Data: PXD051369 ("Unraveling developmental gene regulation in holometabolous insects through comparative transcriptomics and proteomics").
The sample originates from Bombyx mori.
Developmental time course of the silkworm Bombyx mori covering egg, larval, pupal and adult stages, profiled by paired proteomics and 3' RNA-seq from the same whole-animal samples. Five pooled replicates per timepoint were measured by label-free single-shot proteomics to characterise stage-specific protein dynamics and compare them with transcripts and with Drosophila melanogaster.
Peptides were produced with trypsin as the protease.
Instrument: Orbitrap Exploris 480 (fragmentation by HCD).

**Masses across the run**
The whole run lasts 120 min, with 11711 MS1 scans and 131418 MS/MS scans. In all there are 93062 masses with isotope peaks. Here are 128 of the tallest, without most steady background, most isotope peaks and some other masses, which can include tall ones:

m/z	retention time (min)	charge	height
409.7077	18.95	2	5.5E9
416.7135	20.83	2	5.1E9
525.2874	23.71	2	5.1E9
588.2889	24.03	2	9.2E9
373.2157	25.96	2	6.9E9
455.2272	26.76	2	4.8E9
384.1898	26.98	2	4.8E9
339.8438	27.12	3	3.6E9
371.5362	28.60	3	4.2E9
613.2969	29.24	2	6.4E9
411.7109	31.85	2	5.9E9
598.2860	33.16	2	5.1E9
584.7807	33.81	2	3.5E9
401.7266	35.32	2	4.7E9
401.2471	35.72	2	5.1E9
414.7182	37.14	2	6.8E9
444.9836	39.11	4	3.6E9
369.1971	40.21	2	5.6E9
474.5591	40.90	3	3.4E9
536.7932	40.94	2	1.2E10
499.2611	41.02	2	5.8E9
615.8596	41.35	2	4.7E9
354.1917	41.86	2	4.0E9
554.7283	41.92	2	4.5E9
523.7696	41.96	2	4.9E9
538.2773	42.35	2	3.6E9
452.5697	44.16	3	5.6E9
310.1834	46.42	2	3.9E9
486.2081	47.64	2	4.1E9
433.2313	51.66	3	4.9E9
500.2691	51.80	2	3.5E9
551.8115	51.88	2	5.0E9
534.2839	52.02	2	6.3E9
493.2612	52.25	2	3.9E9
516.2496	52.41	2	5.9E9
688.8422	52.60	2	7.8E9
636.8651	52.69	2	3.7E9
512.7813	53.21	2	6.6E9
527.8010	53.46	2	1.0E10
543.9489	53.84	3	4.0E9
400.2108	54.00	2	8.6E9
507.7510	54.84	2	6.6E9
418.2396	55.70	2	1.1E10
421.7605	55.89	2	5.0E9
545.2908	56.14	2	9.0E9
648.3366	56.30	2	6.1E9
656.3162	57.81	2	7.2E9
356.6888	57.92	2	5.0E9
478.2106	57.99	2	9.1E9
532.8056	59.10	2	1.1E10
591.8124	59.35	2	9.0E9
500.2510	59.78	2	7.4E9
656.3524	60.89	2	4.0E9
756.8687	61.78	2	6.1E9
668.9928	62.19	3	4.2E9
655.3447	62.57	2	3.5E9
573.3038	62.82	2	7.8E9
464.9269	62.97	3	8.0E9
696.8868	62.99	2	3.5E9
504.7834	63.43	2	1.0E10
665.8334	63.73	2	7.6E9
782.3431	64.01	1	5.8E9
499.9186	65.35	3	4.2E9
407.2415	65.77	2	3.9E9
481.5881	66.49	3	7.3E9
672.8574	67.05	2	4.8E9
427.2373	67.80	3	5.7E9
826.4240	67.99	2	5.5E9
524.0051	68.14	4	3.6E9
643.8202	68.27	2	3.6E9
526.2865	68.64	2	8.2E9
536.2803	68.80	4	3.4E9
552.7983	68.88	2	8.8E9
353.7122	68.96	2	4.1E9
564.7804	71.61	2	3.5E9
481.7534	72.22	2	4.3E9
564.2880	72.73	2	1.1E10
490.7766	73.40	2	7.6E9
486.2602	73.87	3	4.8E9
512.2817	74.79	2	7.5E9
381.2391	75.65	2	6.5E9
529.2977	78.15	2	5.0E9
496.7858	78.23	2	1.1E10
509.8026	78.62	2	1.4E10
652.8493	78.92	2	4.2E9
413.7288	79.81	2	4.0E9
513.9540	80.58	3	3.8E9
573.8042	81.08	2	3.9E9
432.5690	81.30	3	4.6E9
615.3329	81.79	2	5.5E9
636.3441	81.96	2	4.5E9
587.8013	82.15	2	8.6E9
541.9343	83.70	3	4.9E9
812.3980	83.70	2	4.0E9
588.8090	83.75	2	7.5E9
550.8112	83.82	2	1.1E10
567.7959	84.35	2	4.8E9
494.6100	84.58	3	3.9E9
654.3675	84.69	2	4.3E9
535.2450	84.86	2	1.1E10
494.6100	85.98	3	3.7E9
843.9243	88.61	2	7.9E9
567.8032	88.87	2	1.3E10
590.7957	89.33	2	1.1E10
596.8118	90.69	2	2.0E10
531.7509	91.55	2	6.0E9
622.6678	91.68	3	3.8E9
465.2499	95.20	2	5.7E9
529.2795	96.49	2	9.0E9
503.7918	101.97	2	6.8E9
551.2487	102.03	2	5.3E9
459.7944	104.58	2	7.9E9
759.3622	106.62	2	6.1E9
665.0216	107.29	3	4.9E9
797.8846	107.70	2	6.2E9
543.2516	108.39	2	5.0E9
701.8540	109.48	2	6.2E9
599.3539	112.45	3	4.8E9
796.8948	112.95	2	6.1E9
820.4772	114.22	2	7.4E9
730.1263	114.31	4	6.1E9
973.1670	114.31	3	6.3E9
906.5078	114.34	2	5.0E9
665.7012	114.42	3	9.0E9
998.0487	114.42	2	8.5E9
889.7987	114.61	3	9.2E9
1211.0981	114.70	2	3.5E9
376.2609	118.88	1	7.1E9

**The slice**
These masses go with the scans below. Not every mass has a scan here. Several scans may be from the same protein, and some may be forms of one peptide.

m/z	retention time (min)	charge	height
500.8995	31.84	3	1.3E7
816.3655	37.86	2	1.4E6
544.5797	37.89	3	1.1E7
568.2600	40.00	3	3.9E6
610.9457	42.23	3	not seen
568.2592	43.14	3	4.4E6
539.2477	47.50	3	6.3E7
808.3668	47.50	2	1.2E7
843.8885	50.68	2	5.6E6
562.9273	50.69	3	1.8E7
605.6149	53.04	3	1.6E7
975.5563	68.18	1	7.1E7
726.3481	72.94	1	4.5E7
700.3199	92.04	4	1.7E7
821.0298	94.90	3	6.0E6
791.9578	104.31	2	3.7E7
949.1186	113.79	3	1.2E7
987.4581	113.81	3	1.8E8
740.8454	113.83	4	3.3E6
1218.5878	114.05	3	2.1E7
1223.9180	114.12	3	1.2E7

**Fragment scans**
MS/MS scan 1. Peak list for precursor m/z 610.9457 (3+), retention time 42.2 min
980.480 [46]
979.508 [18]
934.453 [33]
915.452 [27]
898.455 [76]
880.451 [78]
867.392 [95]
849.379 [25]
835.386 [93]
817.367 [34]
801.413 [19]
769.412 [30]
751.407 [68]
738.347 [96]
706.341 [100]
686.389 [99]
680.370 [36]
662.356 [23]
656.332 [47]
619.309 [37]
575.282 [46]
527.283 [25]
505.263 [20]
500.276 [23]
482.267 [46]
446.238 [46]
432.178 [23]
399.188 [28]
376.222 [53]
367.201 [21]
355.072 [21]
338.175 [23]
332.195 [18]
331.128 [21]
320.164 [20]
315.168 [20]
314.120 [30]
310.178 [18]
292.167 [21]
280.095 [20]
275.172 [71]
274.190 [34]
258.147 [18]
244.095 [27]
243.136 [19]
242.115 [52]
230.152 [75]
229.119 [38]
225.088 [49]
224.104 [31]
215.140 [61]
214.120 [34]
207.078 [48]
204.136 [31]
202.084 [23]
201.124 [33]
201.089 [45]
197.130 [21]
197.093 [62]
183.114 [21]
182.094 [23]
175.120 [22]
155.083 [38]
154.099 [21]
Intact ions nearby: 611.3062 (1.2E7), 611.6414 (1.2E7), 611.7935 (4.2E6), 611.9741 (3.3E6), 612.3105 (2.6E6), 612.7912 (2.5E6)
Suggested sequence: QAMAEM(+15.99)THNDPSVEVR - 60%; QAM(+15.99)AEMTHNDPSVEVR - 5%; QAMAEMTH(+15.99)NDPSVEVR - 5%
Source protein: Vitellogenin (VG, Q27309), if the peptide is right
Interpreted peaks, taking the likeliest candidate: 686.389 y6 | 274.190 y2 | 314.120 b3-NH3 | 915.452 y8 | 182.094 b2-H2O | 175.120 y1 | 801.413 y7

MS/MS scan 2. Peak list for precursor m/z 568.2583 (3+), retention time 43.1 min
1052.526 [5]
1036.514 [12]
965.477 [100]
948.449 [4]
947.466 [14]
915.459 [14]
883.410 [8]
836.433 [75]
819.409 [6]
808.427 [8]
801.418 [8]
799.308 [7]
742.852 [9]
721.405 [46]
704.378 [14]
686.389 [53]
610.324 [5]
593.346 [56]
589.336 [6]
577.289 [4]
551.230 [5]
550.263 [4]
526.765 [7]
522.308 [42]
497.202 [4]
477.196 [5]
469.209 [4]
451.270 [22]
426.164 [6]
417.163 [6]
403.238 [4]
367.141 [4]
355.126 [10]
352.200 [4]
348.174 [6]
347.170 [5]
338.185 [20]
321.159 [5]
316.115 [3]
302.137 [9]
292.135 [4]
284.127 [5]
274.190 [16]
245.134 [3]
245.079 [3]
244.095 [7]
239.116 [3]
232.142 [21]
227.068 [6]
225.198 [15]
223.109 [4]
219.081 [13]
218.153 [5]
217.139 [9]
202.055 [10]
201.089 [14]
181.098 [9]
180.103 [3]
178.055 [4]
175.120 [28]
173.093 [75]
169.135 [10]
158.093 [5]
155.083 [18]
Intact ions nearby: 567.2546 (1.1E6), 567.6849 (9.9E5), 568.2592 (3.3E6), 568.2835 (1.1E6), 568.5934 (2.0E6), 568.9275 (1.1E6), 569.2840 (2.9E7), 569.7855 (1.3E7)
Suggested sequence: AM(+15.99)AEMTHNDPSVEVR - 99%
Source protein: Vitellogenin (VG, Q27309)
Interpreted peaks: 686.389 y6 | 175.120 y1 | 155.083 b2-CH4SO | 274.190 y2 | 915.459 y8 | 219.081 b2 | 742.852 y13++ | 801.418 y7 | 526.765 y9++ | 589.336 y5 | 158.093 y1-NH3 | 1052.526 y9 | 577.289 y10++ | 403.238 y3

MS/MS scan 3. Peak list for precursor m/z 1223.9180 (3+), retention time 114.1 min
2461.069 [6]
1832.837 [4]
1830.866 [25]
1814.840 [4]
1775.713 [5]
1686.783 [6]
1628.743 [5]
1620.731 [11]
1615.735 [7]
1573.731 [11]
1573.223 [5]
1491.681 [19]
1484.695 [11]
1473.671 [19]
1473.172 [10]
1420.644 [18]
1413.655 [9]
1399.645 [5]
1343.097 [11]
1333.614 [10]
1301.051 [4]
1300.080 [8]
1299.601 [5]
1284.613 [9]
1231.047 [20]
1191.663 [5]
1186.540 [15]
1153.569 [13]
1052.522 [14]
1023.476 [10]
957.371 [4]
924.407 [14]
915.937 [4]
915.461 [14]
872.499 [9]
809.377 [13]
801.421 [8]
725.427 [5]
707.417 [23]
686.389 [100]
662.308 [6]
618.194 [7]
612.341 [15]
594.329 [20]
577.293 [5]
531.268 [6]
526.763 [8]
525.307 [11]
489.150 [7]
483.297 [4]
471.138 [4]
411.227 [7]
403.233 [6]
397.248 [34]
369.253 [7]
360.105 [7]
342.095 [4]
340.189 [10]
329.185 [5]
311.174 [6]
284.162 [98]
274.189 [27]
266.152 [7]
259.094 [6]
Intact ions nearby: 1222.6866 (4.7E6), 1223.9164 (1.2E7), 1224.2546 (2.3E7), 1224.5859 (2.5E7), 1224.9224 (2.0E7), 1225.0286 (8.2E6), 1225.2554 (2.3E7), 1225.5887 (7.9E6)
Relative to scan 2, this peptide measures about 1966.98 Da heavier. Shared peaks include that scan's y2, y3, y6, y7, y8, y9, y9++ and y10++.
Suggested sequence: (+42.01)-VAAIQSIFISHPTGEMMQAMAEMTHNDPSVEVR - 90%
Source protein: Vitellogenin (VG, Q27309)
Interpreted peaks: 686.389 y6 | 284.162 b3 | 397.248 b4 | 274.189 y2 | 707.417 b7-H2O | 594.329 b6-H2O | 1231.047 y22++ | 1473.671 y26++ isotope | 612.341 b6 | 1052.522 y9 | 915.461 y8 | 1153.569 y10 | 1573.731 y28++ isotope | 525.307 b5 | 1484.695 y13 | 1343.097 y24++ | 1473.172 y26++ | 1413.655 y12 | 1284.613 y11 | 872.499 b8 | 526.763 y9++ | 801.421 y7 | 266.152 b3-H2O | 1615.735 y14 | 369.253 a4 | 311.174 internal IQS-H2O | 2461.069 y22 | 1686.783 y15 | 403.233 y3 | 577.293 y10++ | 1191.663 b11-H2O | 1573.223 y28++ | 329.185 internal IQS | 725.427 b7 | 1628.743 y29-NH3++ | 1399.645 y25++ | 1814.840 y16

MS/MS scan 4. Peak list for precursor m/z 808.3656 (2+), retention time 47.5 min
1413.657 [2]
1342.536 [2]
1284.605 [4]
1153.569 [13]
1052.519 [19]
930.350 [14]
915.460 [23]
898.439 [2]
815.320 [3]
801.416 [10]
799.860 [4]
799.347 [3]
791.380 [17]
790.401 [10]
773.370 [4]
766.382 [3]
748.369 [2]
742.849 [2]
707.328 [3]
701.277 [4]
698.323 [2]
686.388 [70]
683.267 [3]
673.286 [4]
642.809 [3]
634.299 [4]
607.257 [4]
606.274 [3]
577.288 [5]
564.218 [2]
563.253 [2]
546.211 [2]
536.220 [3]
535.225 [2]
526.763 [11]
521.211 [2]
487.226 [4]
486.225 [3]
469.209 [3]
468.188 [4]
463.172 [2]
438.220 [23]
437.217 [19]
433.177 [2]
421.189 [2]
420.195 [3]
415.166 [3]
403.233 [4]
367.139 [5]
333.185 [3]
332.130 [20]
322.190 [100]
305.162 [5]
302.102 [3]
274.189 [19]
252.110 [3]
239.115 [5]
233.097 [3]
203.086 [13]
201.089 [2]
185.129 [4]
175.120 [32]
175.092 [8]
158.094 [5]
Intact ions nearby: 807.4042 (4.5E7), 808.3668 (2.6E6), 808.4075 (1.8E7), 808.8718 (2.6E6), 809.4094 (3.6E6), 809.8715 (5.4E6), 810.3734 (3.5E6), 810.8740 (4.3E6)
Relative to scan 2, the neutral mass is about 87.04 Da lighter. Recurring here: scan 2's y3, y6, y7, y8, y9, y9++, y10++ and y13++.
Suggested sequence: MAEMTHNDPSVEVR - 99%
Source protein: Vitellogenin (VG, Q27309)
Interpreted peaks: 686.388 y6 | 175.120 y1 | 915.460 y8 | 332.130 b3 | 274.189 y2 | 1052.519 y9 | 930.350 b8 | 1153.569 y10 | 203.086 b2 | 526.763 y9++ | 801.416 y7 | 175.092 a2 | 577.288 y10++ | 367.139 internal HND | 158.094 y1-NH3 | 239.115 internal TH | 607.257 b11++ | 673.286 a6 | 799.860 parent-NH3++ | 403.233 y3 | 634.299 y11-NH3++ | 468.188 internal THND | 701.277 b6 | 1284.605 y11 | 642.809 y11++ | 815.320 b7 | 683.267 b6-H2O | 233.097 internal MT | 707.328 y12++ | 252.110 internal HN | 742.849 y13++ | 564.218 b5 | 898.439 y8-NH3 | 698.323 y12-H2O++ | 433.177 internal AEMT | 546.211 b5-H2O | 1413.657 y12 | 201.089 internal AE | 463.172 b4

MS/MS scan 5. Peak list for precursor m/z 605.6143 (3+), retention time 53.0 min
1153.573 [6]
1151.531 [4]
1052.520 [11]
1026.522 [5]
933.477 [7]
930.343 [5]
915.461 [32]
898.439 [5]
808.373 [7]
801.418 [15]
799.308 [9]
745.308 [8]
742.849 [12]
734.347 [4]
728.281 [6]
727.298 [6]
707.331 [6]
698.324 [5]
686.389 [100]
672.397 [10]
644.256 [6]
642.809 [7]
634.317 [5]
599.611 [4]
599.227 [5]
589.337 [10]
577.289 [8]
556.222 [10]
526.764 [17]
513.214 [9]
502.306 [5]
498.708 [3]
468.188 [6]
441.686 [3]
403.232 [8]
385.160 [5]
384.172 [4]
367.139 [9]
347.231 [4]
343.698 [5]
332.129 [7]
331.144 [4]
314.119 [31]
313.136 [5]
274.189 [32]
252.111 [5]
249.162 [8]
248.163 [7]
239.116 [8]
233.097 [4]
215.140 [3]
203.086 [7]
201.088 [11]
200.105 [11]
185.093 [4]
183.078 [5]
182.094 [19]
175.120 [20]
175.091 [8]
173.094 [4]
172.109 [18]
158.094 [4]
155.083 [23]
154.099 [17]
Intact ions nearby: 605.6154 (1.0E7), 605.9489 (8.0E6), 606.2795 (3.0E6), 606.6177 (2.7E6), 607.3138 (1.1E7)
Compared with scan 4, this peptide measures about 199.10 Da heavier. Shared peaks include that scan's y8, y9, y9++, y10, y10++, y11++, y12++ and y13++.
Suggested sequence: QAMAEMTHNDPSVEVR - 99%
Source protein: Vitellogenin (VG, Q27309)
Interpreted peaks: 686.389 y6 | 915.461 y8 | 274.189 y2 | 314.119 b3-NH3 | 175.120 y1 | 182.094 b2-H2O | 172.109 a2 | 526.764 y9++ | 801.418 y7 | 742.849 y13++ | 1052.520 y9 | 201.088 internal AE | 200.105 b2 | 556.222 b10-H2O++ | 589.337 y5 | 367.139 internal HND | 513.214 b5-H2O | 577.289 y10++ | 745.308 b7-H2O | 239.116 internal TH | 175.091 internal AM-CO | 403.232 y3 | 203.086 internal AM | 332.129 internal MAE | 808.373 y14++ | 642.809 y11++ | 707.331 y12++ | 1153.573 y10 | 468.188 internal THND | 644.256 b6-H2O | 252.111 internal HN | 698.324 y12-H2O++ | 183.078 b2-NH3 | 385.160 b4-NH3 | 898.439 y8-NH3 | 343.698 y6++ | 502.306 y4 | 313.136 b3-H2O | 173.094 internal AE-CO | 599.611 parent-H2O+++ | 185.093 internal PS | 158.094 y1-NH3 | 331.144 b3 | 233.097 internal MT | 384.172 b4-H2O | 441.686 b8-H2O++ | 498.708 b9-H2O++

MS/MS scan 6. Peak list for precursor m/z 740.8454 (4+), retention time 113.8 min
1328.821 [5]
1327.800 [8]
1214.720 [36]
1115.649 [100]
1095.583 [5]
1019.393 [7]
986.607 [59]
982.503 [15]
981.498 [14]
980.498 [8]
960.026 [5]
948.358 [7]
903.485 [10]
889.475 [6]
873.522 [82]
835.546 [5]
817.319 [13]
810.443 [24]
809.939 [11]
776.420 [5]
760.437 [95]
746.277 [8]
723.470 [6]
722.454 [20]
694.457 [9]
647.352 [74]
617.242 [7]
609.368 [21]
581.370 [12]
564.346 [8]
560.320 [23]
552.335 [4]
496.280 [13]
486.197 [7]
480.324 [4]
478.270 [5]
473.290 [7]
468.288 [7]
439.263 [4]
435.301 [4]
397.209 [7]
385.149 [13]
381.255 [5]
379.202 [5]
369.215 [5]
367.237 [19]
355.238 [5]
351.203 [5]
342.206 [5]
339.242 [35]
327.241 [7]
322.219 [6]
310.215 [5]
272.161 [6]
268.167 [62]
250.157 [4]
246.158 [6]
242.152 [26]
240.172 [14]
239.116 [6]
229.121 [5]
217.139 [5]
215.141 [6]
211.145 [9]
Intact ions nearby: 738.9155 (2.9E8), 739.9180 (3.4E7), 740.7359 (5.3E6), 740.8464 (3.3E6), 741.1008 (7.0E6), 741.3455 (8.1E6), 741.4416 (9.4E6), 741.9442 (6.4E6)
Suggested sequence: VAAIQSIFISHPTGEMMQAMAEMTHND - 90%
Source protein: Vitellogenin (VG, Q27309)
Interpreted peaks: 242.152 b3 | 385.149 y3 | 817.319 y7 | 746.277 y6 | 327.241 a4 | 1019.393 y9 | 617.242 y5 | 486.197 y4 | 948.358 y8 | 776.420 b15++ | 355.238 b4

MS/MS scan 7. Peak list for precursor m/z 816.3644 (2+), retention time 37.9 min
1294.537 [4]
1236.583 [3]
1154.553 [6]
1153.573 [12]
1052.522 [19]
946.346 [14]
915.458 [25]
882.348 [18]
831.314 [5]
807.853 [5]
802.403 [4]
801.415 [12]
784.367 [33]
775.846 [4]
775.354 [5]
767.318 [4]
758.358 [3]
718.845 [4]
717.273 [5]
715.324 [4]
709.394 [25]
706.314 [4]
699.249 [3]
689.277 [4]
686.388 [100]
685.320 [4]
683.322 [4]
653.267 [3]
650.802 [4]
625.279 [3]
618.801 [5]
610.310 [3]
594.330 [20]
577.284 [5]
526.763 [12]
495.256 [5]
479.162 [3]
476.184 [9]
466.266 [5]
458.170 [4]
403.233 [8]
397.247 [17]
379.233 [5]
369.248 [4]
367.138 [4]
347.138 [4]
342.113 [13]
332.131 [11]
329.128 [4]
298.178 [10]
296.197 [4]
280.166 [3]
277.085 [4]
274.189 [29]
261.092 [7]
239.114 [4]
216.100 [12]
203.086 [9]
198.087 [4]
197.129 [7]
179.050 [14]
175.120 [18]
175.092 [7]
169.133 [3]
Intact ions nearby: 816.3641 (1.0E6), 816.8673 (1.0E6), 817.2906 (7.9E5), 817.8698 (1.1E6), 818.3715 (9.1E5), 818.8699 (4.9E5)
Relative to scan 4, this peptide measures about 16.00 Da heavier. The peaks in common include scan 4's y3, y6, y7, y8, y9, y9++, y10 and y10++. Moved by the same mass, divided by the ion's charge: that scan's b4 to 479.162, b6 to 717.273, b7 to 831.314, b8 to 946.346, y11++ to 650.802.
Suggested sequence: MAEM(+15.99)THNDPSVEVR - 99%
Source protein: Vitellogenin (VG, Q27309)
Interpreted peaks: 686.388 y6 | 784.367 parent-CH4SO++ | 274.189 y2 | 915.458 y8 | 1052.522 y9 | 882.348 b8-CH4SO | 175.120 y1 | 946.346 b8 | 801.415 y7 | 526.763 y9++ | 1153.573 y10 | 332.131 b3 | 203.086 b2 | 403.233 y3 | 175.092 a2 | 807.853 parent-NH3++ | 618.801 y11-CH4SO++ | 577.284 y10++ | 717.273 b6 | 831.314 b7 | 239.114 internal TH | 650.802 y11++ | 277.085 internal EM(+15.99) | 715.324 y12++ | 1294.537 b12-CH4SO | 367.138 internal HND | 689.277 a6 | 767.318 b7-CH4SO | 706.314 y12-H2O++ | 479.162 b4

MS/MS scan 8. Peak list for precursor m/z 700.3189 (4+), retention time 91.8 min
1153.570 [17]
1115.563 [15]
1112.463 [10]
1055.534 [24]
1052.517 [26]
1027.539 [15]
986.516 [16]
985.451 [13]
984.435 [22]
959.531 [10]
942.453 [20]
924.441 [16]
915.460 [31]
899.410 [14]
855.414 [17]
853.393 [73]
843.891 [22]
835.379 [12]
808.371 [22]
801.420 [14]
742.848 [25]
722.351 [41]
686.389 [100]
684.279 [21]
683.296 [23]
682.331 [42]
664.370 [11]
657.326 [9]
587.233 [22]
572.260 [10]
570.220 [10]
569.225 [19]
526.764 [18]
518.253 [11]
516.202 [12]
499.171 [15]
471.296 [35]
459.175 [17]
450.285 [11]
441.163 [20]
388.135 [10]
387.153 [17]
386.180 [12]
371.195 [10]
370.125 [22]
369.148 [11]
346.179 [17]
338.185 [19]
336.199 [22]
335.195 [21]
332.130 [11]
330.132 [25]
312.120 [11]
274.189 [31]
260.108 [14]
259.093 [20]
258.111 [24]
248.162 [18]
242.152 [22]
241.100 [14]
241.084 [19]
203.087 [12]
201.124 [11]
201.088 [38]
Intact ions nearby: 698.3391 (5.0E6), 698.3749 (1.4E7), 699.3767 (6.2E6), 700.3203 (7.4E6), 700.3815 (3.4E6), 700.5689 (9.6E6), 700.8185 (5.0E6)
Against scan 5, the neutral mass is about 983.43 Da heavier. The peaks in common include that scan's y6, y7, y8, y9, y9++, y10, y13++ and y14++.
Suggested sequence: ISHPTGEMMQAMAEMTHNDPSVEVR - 99%
Source protein: Vitellogenin (VG, Q27309)
Interpreted peaks: 686.389 y6 | 853.393 b8 | 722.351 b7 | 915.460 y8 | 274.189 y2 | 1052.517 y9 | 742.848 y13++ | 984.435 b9 | 843.891 y15++ | 808.371 y14++ | 338.185 b3 | 526.764 y9++ | 1153.570 y10 | 899.410 y16-NH3++ | 801.420 y7 | 835.379 b8-H2O | 518.253 y9-NH3++ | 201.124 b2 | 332.130 internal MAE

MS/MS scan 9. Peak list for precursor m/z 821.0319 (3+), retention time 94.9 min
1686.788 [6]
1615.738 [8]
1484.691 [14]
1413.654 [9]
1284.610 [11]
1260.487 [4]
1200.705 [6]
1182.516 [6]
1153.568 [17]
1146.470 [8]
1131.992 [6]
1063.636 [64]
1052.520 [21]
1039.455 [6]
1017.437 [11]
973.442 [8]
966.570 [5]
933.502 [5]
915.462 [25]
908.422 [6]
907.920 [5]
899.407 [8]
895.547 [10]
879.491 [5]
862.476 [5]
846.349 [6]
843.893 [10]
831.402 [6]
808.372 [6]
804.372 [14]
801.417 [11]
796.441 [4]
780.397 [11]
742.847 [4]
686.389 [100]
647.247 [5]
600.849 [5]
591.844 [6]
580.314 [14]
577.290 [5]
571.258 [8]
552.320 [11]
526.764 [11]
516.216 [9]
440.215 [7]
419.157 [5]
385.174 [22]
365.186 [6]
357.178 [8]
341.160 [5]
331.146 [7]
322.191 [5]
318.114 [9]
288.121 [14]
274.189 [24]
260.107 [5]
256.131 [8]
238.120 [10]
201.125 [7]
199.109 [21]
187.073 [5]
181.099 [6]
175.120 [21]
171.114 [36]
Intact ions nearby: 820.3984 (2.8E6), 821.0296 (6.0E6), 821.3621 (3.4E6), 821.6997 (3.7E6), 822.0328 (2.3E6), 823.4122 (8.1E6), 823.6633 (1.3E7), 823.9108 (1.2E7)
Relative to scan 8, the neutral mass is about 337.17 Da lighter. Shared peaks include that scan's y7, y8, y9, y9++, y10, y13++, y14++ and y15++. Shifted by that mass: that scan's b7 to 385.174 (b4 here), b8 to 516.216 (b5 here).
Suggested sequence: PTGEMMQAMAEMTHNDPSVEVR - 99%
Source protein: Vitellogenin (VG, Q27309)
Interpreted peaks: 686.389 y6 | 171.114 a2 | 915.462 y8 | 274.189 y2 | 385.174 b4 | 199.109 b2 | 175.120 y1 | 1052.520 y9 | 1153.568 y10 | 1484.691 y13 | 288.121 internal TGE | 526.764 y9++ | 801.417 y7 | 1284.610 y11 | 238.120 b3-H2O | 843.893 y15++ | 1413.654 y12 | 516.216 b5 | 318.114 internal GEM | 1615.738 y14 | 899.407 y16-NH3++ | 256.131 b3 | 973.442 y17++ | 357.178 a4 | 331.146 internal MQA | 846.349 b8 | 908.422 y16++ isotope | 1182.516 y21++ | 1131.992 y20++ | 181.099 b2-H2O | 808.372 y14++ | 577.290 y10++ | 260.107 internal MQ | 187.073 internal GE | 907.920 y16++ | 742.847 y13++

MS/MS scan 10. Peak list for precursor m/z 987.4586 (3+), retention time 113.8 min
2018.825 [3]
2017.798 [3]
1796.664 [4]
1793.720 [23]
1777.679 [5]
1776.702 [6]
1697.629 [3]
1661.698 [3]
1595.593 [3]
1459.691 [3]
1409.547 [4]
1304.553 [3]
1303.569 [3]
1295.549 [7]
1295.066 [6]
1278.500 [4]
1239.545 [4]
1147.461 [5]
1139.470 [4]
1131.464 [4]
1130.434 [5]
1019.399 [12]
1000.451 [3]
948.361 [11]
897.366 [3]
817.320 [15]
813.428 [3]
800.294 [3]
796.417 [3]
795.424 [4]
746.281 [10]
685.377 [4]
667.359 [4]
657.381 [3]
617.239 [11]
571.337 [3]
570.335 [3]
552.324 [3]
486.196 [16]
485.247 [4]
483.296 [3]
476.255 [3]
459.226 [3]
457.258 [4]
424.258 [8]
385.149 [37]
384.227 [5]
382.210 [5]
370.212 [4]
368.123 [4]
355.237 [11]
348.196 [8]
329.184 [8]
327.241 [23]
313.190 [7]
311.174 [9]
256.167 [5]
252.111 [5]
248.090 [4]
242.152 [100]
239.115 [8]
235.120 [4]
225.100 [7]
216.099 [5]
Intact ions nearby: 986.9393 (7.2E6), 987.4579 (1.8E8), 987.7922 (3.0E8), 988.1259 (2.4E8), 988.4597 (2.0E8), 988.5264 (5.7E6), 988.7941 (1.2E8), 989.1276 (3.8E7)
Same neutral mass as scan 6, at another charge and at about the same time. The peaks in common include that scan's b4, y3, y4, y5, y6, y7, y8 and y9.
Suggested sequence: VAAIQSIFISHPTGEMMQAMAEMTHND - 99%
Source protein: Vitellogenin (VG, Q27309)
Interpreted peaks: 242.152 b3 | 385.149 y3 | 327.241 a4 | 1793.720 y16 | 486.196 y4 | 817.320 y7 | 1019.399 y9 | 355.237 b4 | 617.239 y5 | 948.361 y8 | 746.281 y6 | 311.174 internal IQS-H2O | 239.115 internal TH | 329.184 internal IQS | 348.196 internal SIF | 225.100 internal SH | 313.190 internal AIQ | 1295.066 y23-NH3++ | 1130.434 y10-NH3 | 1147.461 y10 | 252.111 internal HN | 256.167 internal AAI | 384.227 internal AAIQ | 216.099 internal QS | 1278.500 y11 | 235.120 internal HP | 1239.545 y22++ | 1409.547 y12 | 248.090 y2 | 368.123 y3-NH3 | 897.366 y16++ | 483.296 b5 | 1595.593 y14 | 476.255 internal QSIF | 552.324 b6-H2O | 2017.798 y18 | 1303.569 y23++ | 800.294 y7-NH3 | 570.335 b6

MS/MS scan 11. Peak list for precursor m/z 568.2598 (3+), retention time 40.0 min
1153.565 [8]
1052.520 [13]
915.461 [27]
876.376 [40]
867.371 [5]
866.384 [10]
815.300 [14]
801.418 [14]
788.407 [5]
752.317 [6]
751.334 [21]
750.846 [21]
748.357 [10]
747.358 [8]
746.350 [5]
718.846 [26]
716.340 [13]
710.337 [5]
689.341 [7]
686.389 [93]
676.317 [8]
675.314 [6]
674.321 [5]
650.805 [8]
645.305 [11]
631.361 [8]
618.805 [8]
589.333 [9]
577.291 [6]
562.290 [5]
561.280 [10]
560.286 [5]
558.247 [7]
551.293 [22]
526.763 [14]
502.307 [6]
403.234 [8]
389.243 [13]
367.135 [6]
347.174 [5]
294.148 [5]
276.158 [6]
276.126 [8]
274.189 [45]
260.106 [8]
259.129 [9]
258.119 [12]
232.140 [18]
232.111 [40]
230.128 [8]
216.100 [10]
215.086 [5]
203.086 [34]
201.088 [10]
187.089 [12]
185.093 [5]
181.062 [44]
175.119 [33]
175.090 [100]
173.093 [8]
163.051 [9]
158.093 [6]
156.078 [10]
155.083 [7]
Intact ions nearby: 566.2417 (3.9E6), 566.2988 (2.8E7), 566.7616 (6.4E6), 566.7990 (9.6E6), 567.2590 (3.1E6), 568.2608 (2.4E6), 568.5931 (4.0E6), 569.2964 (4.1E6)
The same precursor as scan 2, but 3 min earlier. A modification may sit on another residue here, which would move the fragments between the two sites. Shared peaks include scan 2's y3, y5, y6, y7, y8, y9, y9++ and y10++.
Suggested sequence: AMAEM(+15.99)THNDPSVEVR - 99%
Source protein: Vitellogenin (VG, Q27309)
Interpreted peaks: 175.090 a2 | 686.389 y6 | 274.189 y2 | 203.086 b2 | 175.119 y1 | 915.461 y8 | 718.846 y13-CH4SO++ | 750.846 y13++ | 526.763 y9++ | 801.418 y7 | 1052.520 y9 | 201.088 internal AE | 589.333 y5 | 173.093 internal AE-CO | 403.234 y3 | 1153.565 y10 | 618.805 y11-CH4SO++ | 650.805 y11++ | 577.291 y10++ | 158.093 y1-NH3 | 502.307 y4 | 185.093 internal PS

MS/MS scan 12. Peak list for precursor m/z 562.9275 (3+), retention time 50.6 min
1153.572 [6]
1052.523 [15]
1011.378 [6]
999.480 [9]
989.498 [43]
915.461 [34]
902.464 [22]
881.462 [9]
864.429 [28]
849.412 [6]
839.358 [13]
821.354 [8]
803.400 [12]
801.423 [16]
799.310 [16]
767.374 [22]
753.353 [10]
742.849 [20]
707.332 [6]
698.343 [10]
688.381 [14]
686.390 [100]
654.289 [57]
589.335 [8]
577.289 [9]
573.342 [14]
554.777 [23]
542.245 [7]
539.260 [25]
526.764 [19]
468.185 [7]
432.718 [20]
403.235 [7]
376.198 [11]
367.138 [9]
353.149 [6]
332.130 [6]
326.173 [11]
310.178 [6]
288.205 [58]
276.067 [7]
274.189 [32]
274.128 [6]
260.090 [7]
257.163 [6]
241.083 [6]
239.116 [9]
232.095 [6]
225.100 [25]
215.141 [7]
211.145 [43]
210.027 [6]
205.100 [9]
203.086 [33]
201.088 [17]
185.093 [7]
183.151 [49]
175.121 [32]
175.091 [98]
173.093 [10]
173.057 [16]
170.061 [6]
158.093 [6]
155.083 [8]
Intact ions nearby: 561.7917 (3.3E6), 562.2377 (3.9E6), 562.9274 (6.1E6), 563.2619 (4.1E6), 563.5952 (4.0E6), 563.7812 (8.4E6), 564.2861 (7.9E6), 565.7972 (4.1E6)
Relative to scan 2, this peptide measures about 15.99 Da lighter. Shared peaks include scan 2's y5, y6, y7, y8, y9, y9++, y10++ and y13++. Moved by the same mass: scan 2's b2 to 203.086.
Suggested sequence: AMAEMTHNDPSVEVR - 99%
Source protein: Vitellogenin (VG, Q27309)
Interpreted peaks: 686.390 y6 | 175.091 a2 | 915.461 y8 | 203.086 b2 | 175.121 y1 | 274.189 y2 | 742.849 y13++ | 526.764 y9++ | 801.423 y7 | 1052.523 y9 | 367.138 internal HND | 577.289 y10++ | 589.335 y5 | 403.235 y3 | 468.185 internal THND | 1153.572 y10 | 707.332 y12++ | 158.093 y1-NH3 | 257.163 y2-NH3 | 332.130 internal MAE | 274.128 b3

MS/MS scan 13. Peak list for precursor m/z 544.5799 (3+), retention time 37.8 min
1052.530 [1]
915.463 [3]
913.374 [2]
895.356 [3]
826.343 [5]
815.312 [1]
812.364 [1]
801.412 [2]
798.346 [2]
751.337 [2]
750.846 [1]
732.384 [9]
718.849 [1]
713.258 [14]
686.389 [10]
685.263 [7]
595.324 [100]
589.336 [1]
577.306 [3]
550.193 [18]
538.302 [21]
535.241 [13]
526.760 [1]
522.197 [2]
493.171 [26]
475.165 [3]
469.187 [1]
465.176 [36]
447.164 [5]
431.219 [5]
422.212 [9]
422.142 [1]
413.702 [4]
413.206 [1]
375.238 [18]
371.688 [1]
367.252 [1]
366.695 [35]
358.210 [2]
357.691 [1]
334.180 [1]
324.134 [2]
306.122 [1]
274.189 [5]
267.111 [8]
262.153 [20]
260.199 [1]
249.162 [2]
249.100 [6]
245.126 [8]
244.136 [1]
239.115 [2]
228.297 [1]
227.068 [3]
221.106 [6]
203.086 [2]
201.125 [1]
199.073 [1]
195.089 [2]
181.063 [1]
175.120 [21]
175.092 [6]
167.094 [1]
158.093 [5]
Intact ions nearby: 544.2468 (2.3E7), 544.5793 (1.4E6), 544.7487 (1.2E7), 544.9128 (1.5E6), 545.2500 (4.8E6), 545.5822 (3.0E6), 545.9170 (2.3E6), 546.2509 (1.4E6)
Same neutral mass as scan 7, in a different charge state and at about the same time. The peaks in common include scan 7's b2, y1, y2, y6, y7, y8, y9 and y9++.
Suggested sequence: MAEM(+15.99)THNDPSVEVR - 90%
Source protein: Vitellogenin (VG, Q27309)
Interpreted peaks: 175.120 y1 | 686.389 y6 | 175.092 a2 | 158.093 y1-NH3 | 274.189 y2 | 915.463 y8 | 203.086 b2 | 522.197 b9++ | 801.412 y7 | 526.760 y9++ | 1052.530 y9 | 750.846 y13++ | 589.336 y5 | 718.849 y13-CH4SO++

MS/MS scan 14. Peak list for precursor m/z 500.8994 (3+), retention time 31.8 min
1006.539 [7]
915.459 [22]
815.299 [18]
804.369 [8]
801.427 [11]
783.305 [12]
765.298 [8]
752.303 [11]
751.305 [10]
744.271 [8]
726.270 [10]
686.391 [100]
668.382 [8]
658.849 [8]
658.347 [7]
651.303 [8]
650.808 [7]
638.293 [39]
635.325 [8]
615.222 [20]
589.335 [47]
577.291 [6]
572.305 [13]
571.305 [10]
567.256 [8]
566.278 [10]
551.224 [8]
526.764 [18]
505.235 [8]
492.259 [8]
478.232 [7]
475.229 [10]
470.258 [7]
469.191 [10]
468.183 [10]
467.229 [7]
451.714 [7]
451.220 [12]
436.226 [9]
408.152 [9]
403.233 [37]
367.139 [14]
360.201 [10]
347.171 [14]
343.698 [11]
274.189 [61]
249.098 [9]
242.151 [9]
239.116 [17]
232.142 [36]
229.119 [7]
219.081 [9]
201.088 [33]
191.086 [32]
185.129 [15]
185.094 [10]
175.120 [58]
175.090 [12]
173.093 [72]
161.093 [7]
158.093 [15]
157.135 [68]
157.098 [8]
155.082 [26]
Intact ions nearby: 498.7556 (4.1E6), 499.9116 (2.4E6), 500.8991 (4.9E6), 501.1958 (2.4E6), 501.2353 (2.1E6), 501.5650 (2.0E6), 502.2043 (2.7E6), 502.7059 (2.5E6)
Against scan 7, the neutral mass is about 131.04 Da lighter. Shared peaks include that scan's y1, y2, y3, y6, y8, y9++, y10++ and y11++. Moved by the same mass: scan 7's b3 to 201.088 (b2 here), b8 to 815.299 (b7 here).
Suggested sequence: AEM(+15.99)THNDPSVEVR - 99%
Source protein: Vitellogenin (VG, Q27309)
Interpreted peaks: 686.391 y6 | 173.093 a2 | 274.189 y2 | 175.120 y1 | 589.335 y5 | 403.233 y3 | 201.088 b2 | 915.459 y8 | 526.764 y9++ | 815.299 b7 | 239.116 internal TH | 158.093 y1-NH3 | 367.139 internal HND | 572.305 y5-NH3 | 343.698 y6++ | 751.305 b7-CH4SO | 185.094 internal PS | 408.152 b7++ | 668.382 y6-H2O | 157.098 internal PS-CO | 650.808 y11++ | 229.119 internal VE | 577.291 y10++

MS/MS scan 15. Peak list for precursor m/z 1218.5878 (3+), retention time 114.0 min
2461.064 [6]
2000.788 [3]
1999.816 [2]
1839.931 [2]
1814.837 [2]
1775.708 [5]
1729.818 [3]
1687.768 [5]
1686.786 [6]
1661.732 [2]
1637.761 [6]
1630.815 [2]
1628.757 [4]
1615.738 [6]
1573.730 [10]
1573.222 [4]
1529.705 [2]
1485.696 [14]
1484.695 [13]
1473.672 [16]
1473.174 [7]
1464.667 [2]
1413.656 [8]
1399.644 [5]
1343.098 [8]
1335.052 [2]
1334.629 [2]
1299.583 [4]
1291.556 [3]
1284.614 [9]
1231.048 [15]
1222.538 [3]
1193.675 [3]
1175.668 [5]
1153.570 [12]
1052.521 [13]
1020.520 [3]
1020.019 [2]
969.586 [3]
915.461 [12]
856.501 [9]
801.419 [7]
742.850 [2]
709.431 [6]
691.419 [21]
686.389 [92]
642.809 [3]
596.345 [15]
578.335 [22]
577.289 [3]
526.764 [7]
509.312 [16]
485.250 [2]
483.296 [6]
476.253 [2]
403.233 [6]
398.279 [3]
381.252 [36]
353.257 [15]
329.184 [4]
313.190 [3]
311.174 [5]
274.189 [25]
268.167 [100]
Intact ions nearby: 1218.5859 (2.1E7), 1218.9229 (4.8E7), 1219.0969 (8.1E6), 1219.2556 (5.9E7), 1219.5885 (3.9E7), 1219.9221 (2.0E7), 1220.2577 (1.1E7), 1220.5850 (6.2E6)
Relative to scan 3, the neutral mass is about 15.99 Da lighter. Shared peaks include scan 3's y15, y16, y22, y22++, y24++, y25++, y26++ and y28++. Shifted by that mass: that scan's b3 to 268.167, b4 to 381.252, b5 to 509.312, b6 to 596.345, b7 to 709.431.
Suggested sequence: (+26.02)-VAAIQSIFISHPTGEMMQAMAEMTHNDPSVEVR - 90%
Source protein: Vitellogenin (VG, Q27309)
Interpreted peaks: 268.167 b3 | 686.389 y6 | 381.252 b4 | 274.189 y2 | 578.335 b6-H2O | 691.419 b7-H2O | 509.312 b5 | 1473.672 y26++ isotope | 596.345 b6 | 1231.048 y22++ | 353.257 a4 | 1485.696 y13 isotope | 1484.695 y13 | 1052.521 y9 | 915.461 y8 | 1153.570 y10 | 1573.730 y28++ isotope | 1284.614 y11 | 856.501 b8 | 1343.098 y24++ | 1413.656 y12 | 526.764 y9++ | 801.419 y7 | 1473.174 y26++ | 1615.738 y14 | 2461.064 y22 | 709.431 b7 | 1686.786 y15 | 403.233 y3 | 311.174 internal IQS-H2O | 1175.668 b11-H2O | 1399.644 y25++ | 1573.222 y28++ | 1299.583 y23++ | 329.184 internal IQS | 1628.757 y29-NH3++ | 1020.520 b19++ isotope | 577.289 y10++ | 313.190 internal AIQ | 1222.538 y22-NH3++ | 642.809 y11++ | 969.586 b9 | 1193.675 b11 | 1814.837 y16 | 742.850 y13++ | 1020.019 b19++ | 1464.667 y26-NH3++ | 1839.931 b17 | 1529.705 y27++ | 476.253 internal QSIF

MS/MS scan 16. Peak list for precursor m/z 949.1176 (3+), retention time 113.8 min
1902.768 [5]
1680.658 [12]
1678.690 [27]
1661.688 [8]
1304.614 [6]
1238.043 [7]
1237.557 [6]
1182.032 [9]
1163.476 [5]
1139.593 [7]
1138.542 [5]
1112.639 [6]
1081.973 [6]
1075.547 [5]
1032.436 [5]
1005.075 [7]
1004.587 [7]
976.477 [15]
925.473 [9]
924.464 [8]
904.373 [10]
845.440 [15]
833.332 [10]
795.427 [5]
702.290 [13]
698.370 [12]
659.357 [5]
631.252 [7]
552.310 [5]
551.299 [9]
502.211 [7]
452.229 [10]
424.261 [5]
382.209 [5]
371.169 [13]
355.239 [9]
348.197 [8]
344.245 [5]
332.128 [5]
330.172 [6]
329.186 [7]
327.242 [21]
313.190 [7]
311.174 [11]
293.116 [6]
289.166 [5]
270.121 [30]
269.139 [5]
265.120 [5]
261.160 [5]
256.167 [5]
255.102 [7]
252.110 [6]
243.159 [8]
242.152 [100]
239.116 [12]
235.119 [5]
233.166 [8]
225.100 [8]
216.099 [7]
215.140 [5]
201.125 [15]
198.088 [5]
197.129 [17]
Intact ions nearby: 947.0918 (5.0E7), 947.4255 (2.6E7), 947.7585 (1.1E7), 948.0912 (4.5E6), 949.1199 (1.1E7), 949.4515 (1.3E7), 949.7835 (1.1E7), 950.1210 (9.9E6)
Compared with scan 6, this peptide measures about 115.02 Da lighter. Recurring here: that scan's b3 and b4. Moved by the same mass: scan 6's y3 to 270.121 (y2 here), y4 to 371.169 (y3 here), y5 to 502.211 (y4 here), y6 to 631.252 (y5 here), y7 to 702.290 (y6 here).
Suggested sequence: VAAIQSIFISHPTGEMMQAMAEMTHN - 99%
Source protein: Vitellogenin (VG, Q27309)
Interpreted peaks: 242.152 b3 | 270.121 y2 | 1678.690 y15 | 327.242 a4 | 201.125 internal SI | 371.169 y3 | 702.290 y6 | 239.116 internal TH | 311.174 internal IQS-H2O | 833.332 y7 | 904.373 y8 | 355.239 b4 | 1182.032 y21++ | 1661.688 y15-NH3 | 348.197 internal SIF | 225.100 internal SH | 233.166 internal IF-CO | 631.252 y5 | 329.186 internal IQS | 502.211 y4 | 313.190 internal AIQ | 216.099 internal QS | 1237.557 y22-NH3++ | 1081.973 y19++ | 252.110 y2-H2O | 198.088 internal QS-H2O | 552.310 b6-H2O | 261.160 internal IF | 1163.476 y10 | 235.119 internal HP | 332.128 internal MAE | 256.167 internal AAI | 1032.436 y9 | 1902.768 y17

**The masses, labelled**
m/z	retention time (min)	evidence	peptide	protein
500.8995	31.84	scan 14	AEM(+15.99)THNDPSVEVR	VG
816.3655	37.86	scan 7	MAEM(+15.99)THNDPSVEVR	VG
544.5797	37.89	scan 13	MAEM(+15.99)THNDPSVEVR	VG
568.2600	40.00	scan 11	AMAEM(+15.99)THNDPSVEVR	VG
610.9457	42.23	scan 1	QAMAEM(+15.99)THNDPSVEVR (uncertain)	VG, if the peptide is right
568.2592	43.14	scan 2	AM(+15.99)AEMTHNDPSVEVR	VG
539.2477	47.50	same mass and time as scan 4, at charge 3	MAEMTHNDPSVEVR	VG
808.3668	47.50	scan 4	MAEMTHNDPSVEVR	VG
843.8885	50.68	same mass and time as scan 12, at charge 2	AMAEMTHNDPSVEVR	VG
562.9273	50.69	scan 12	AMAEMTHNDPSVEVR	VG
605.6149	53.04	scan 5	QAMAEMTHNDPSVEVR	VG
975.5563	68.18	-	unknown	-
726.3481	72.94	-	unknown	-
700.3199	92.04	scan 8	ISHPTGEMMQAMAEMTHNDPSVEVR	VG
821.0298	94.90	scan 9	PTGEMMQAMAEMTHNDPSVEVR	VG
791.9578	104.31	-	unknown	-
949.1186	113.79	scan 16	VAAIQSIFISHPTGEMMQAMAEMTHN	VG
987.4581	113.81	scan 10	VAAIQSIFISHPTGEMMQAMAEMTHND	VG
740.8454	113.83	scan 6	VAAIQSIFISHPTGEMMQAMAEMTHND	VG
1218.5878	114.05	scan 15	(+26.02)-VAAIQSIFISHPTGEMMQAMAEMTHNDPSVEVR	VG
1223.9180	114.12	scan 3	(+42.01)-VAAIQSIFISHPTGEMMQAMAEMTHNDPSVEVR	VG

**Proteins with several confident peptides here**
- Scans 2, 3, 4, 5, 6, 7, 8, 9, 10, 11, 12, 13, 14, 15 and 16: 9 peptides of Vitellogenin (VG, Q27309). These scans cover residues 705-737 of its 1782 residues. Scan 1 may belong here too.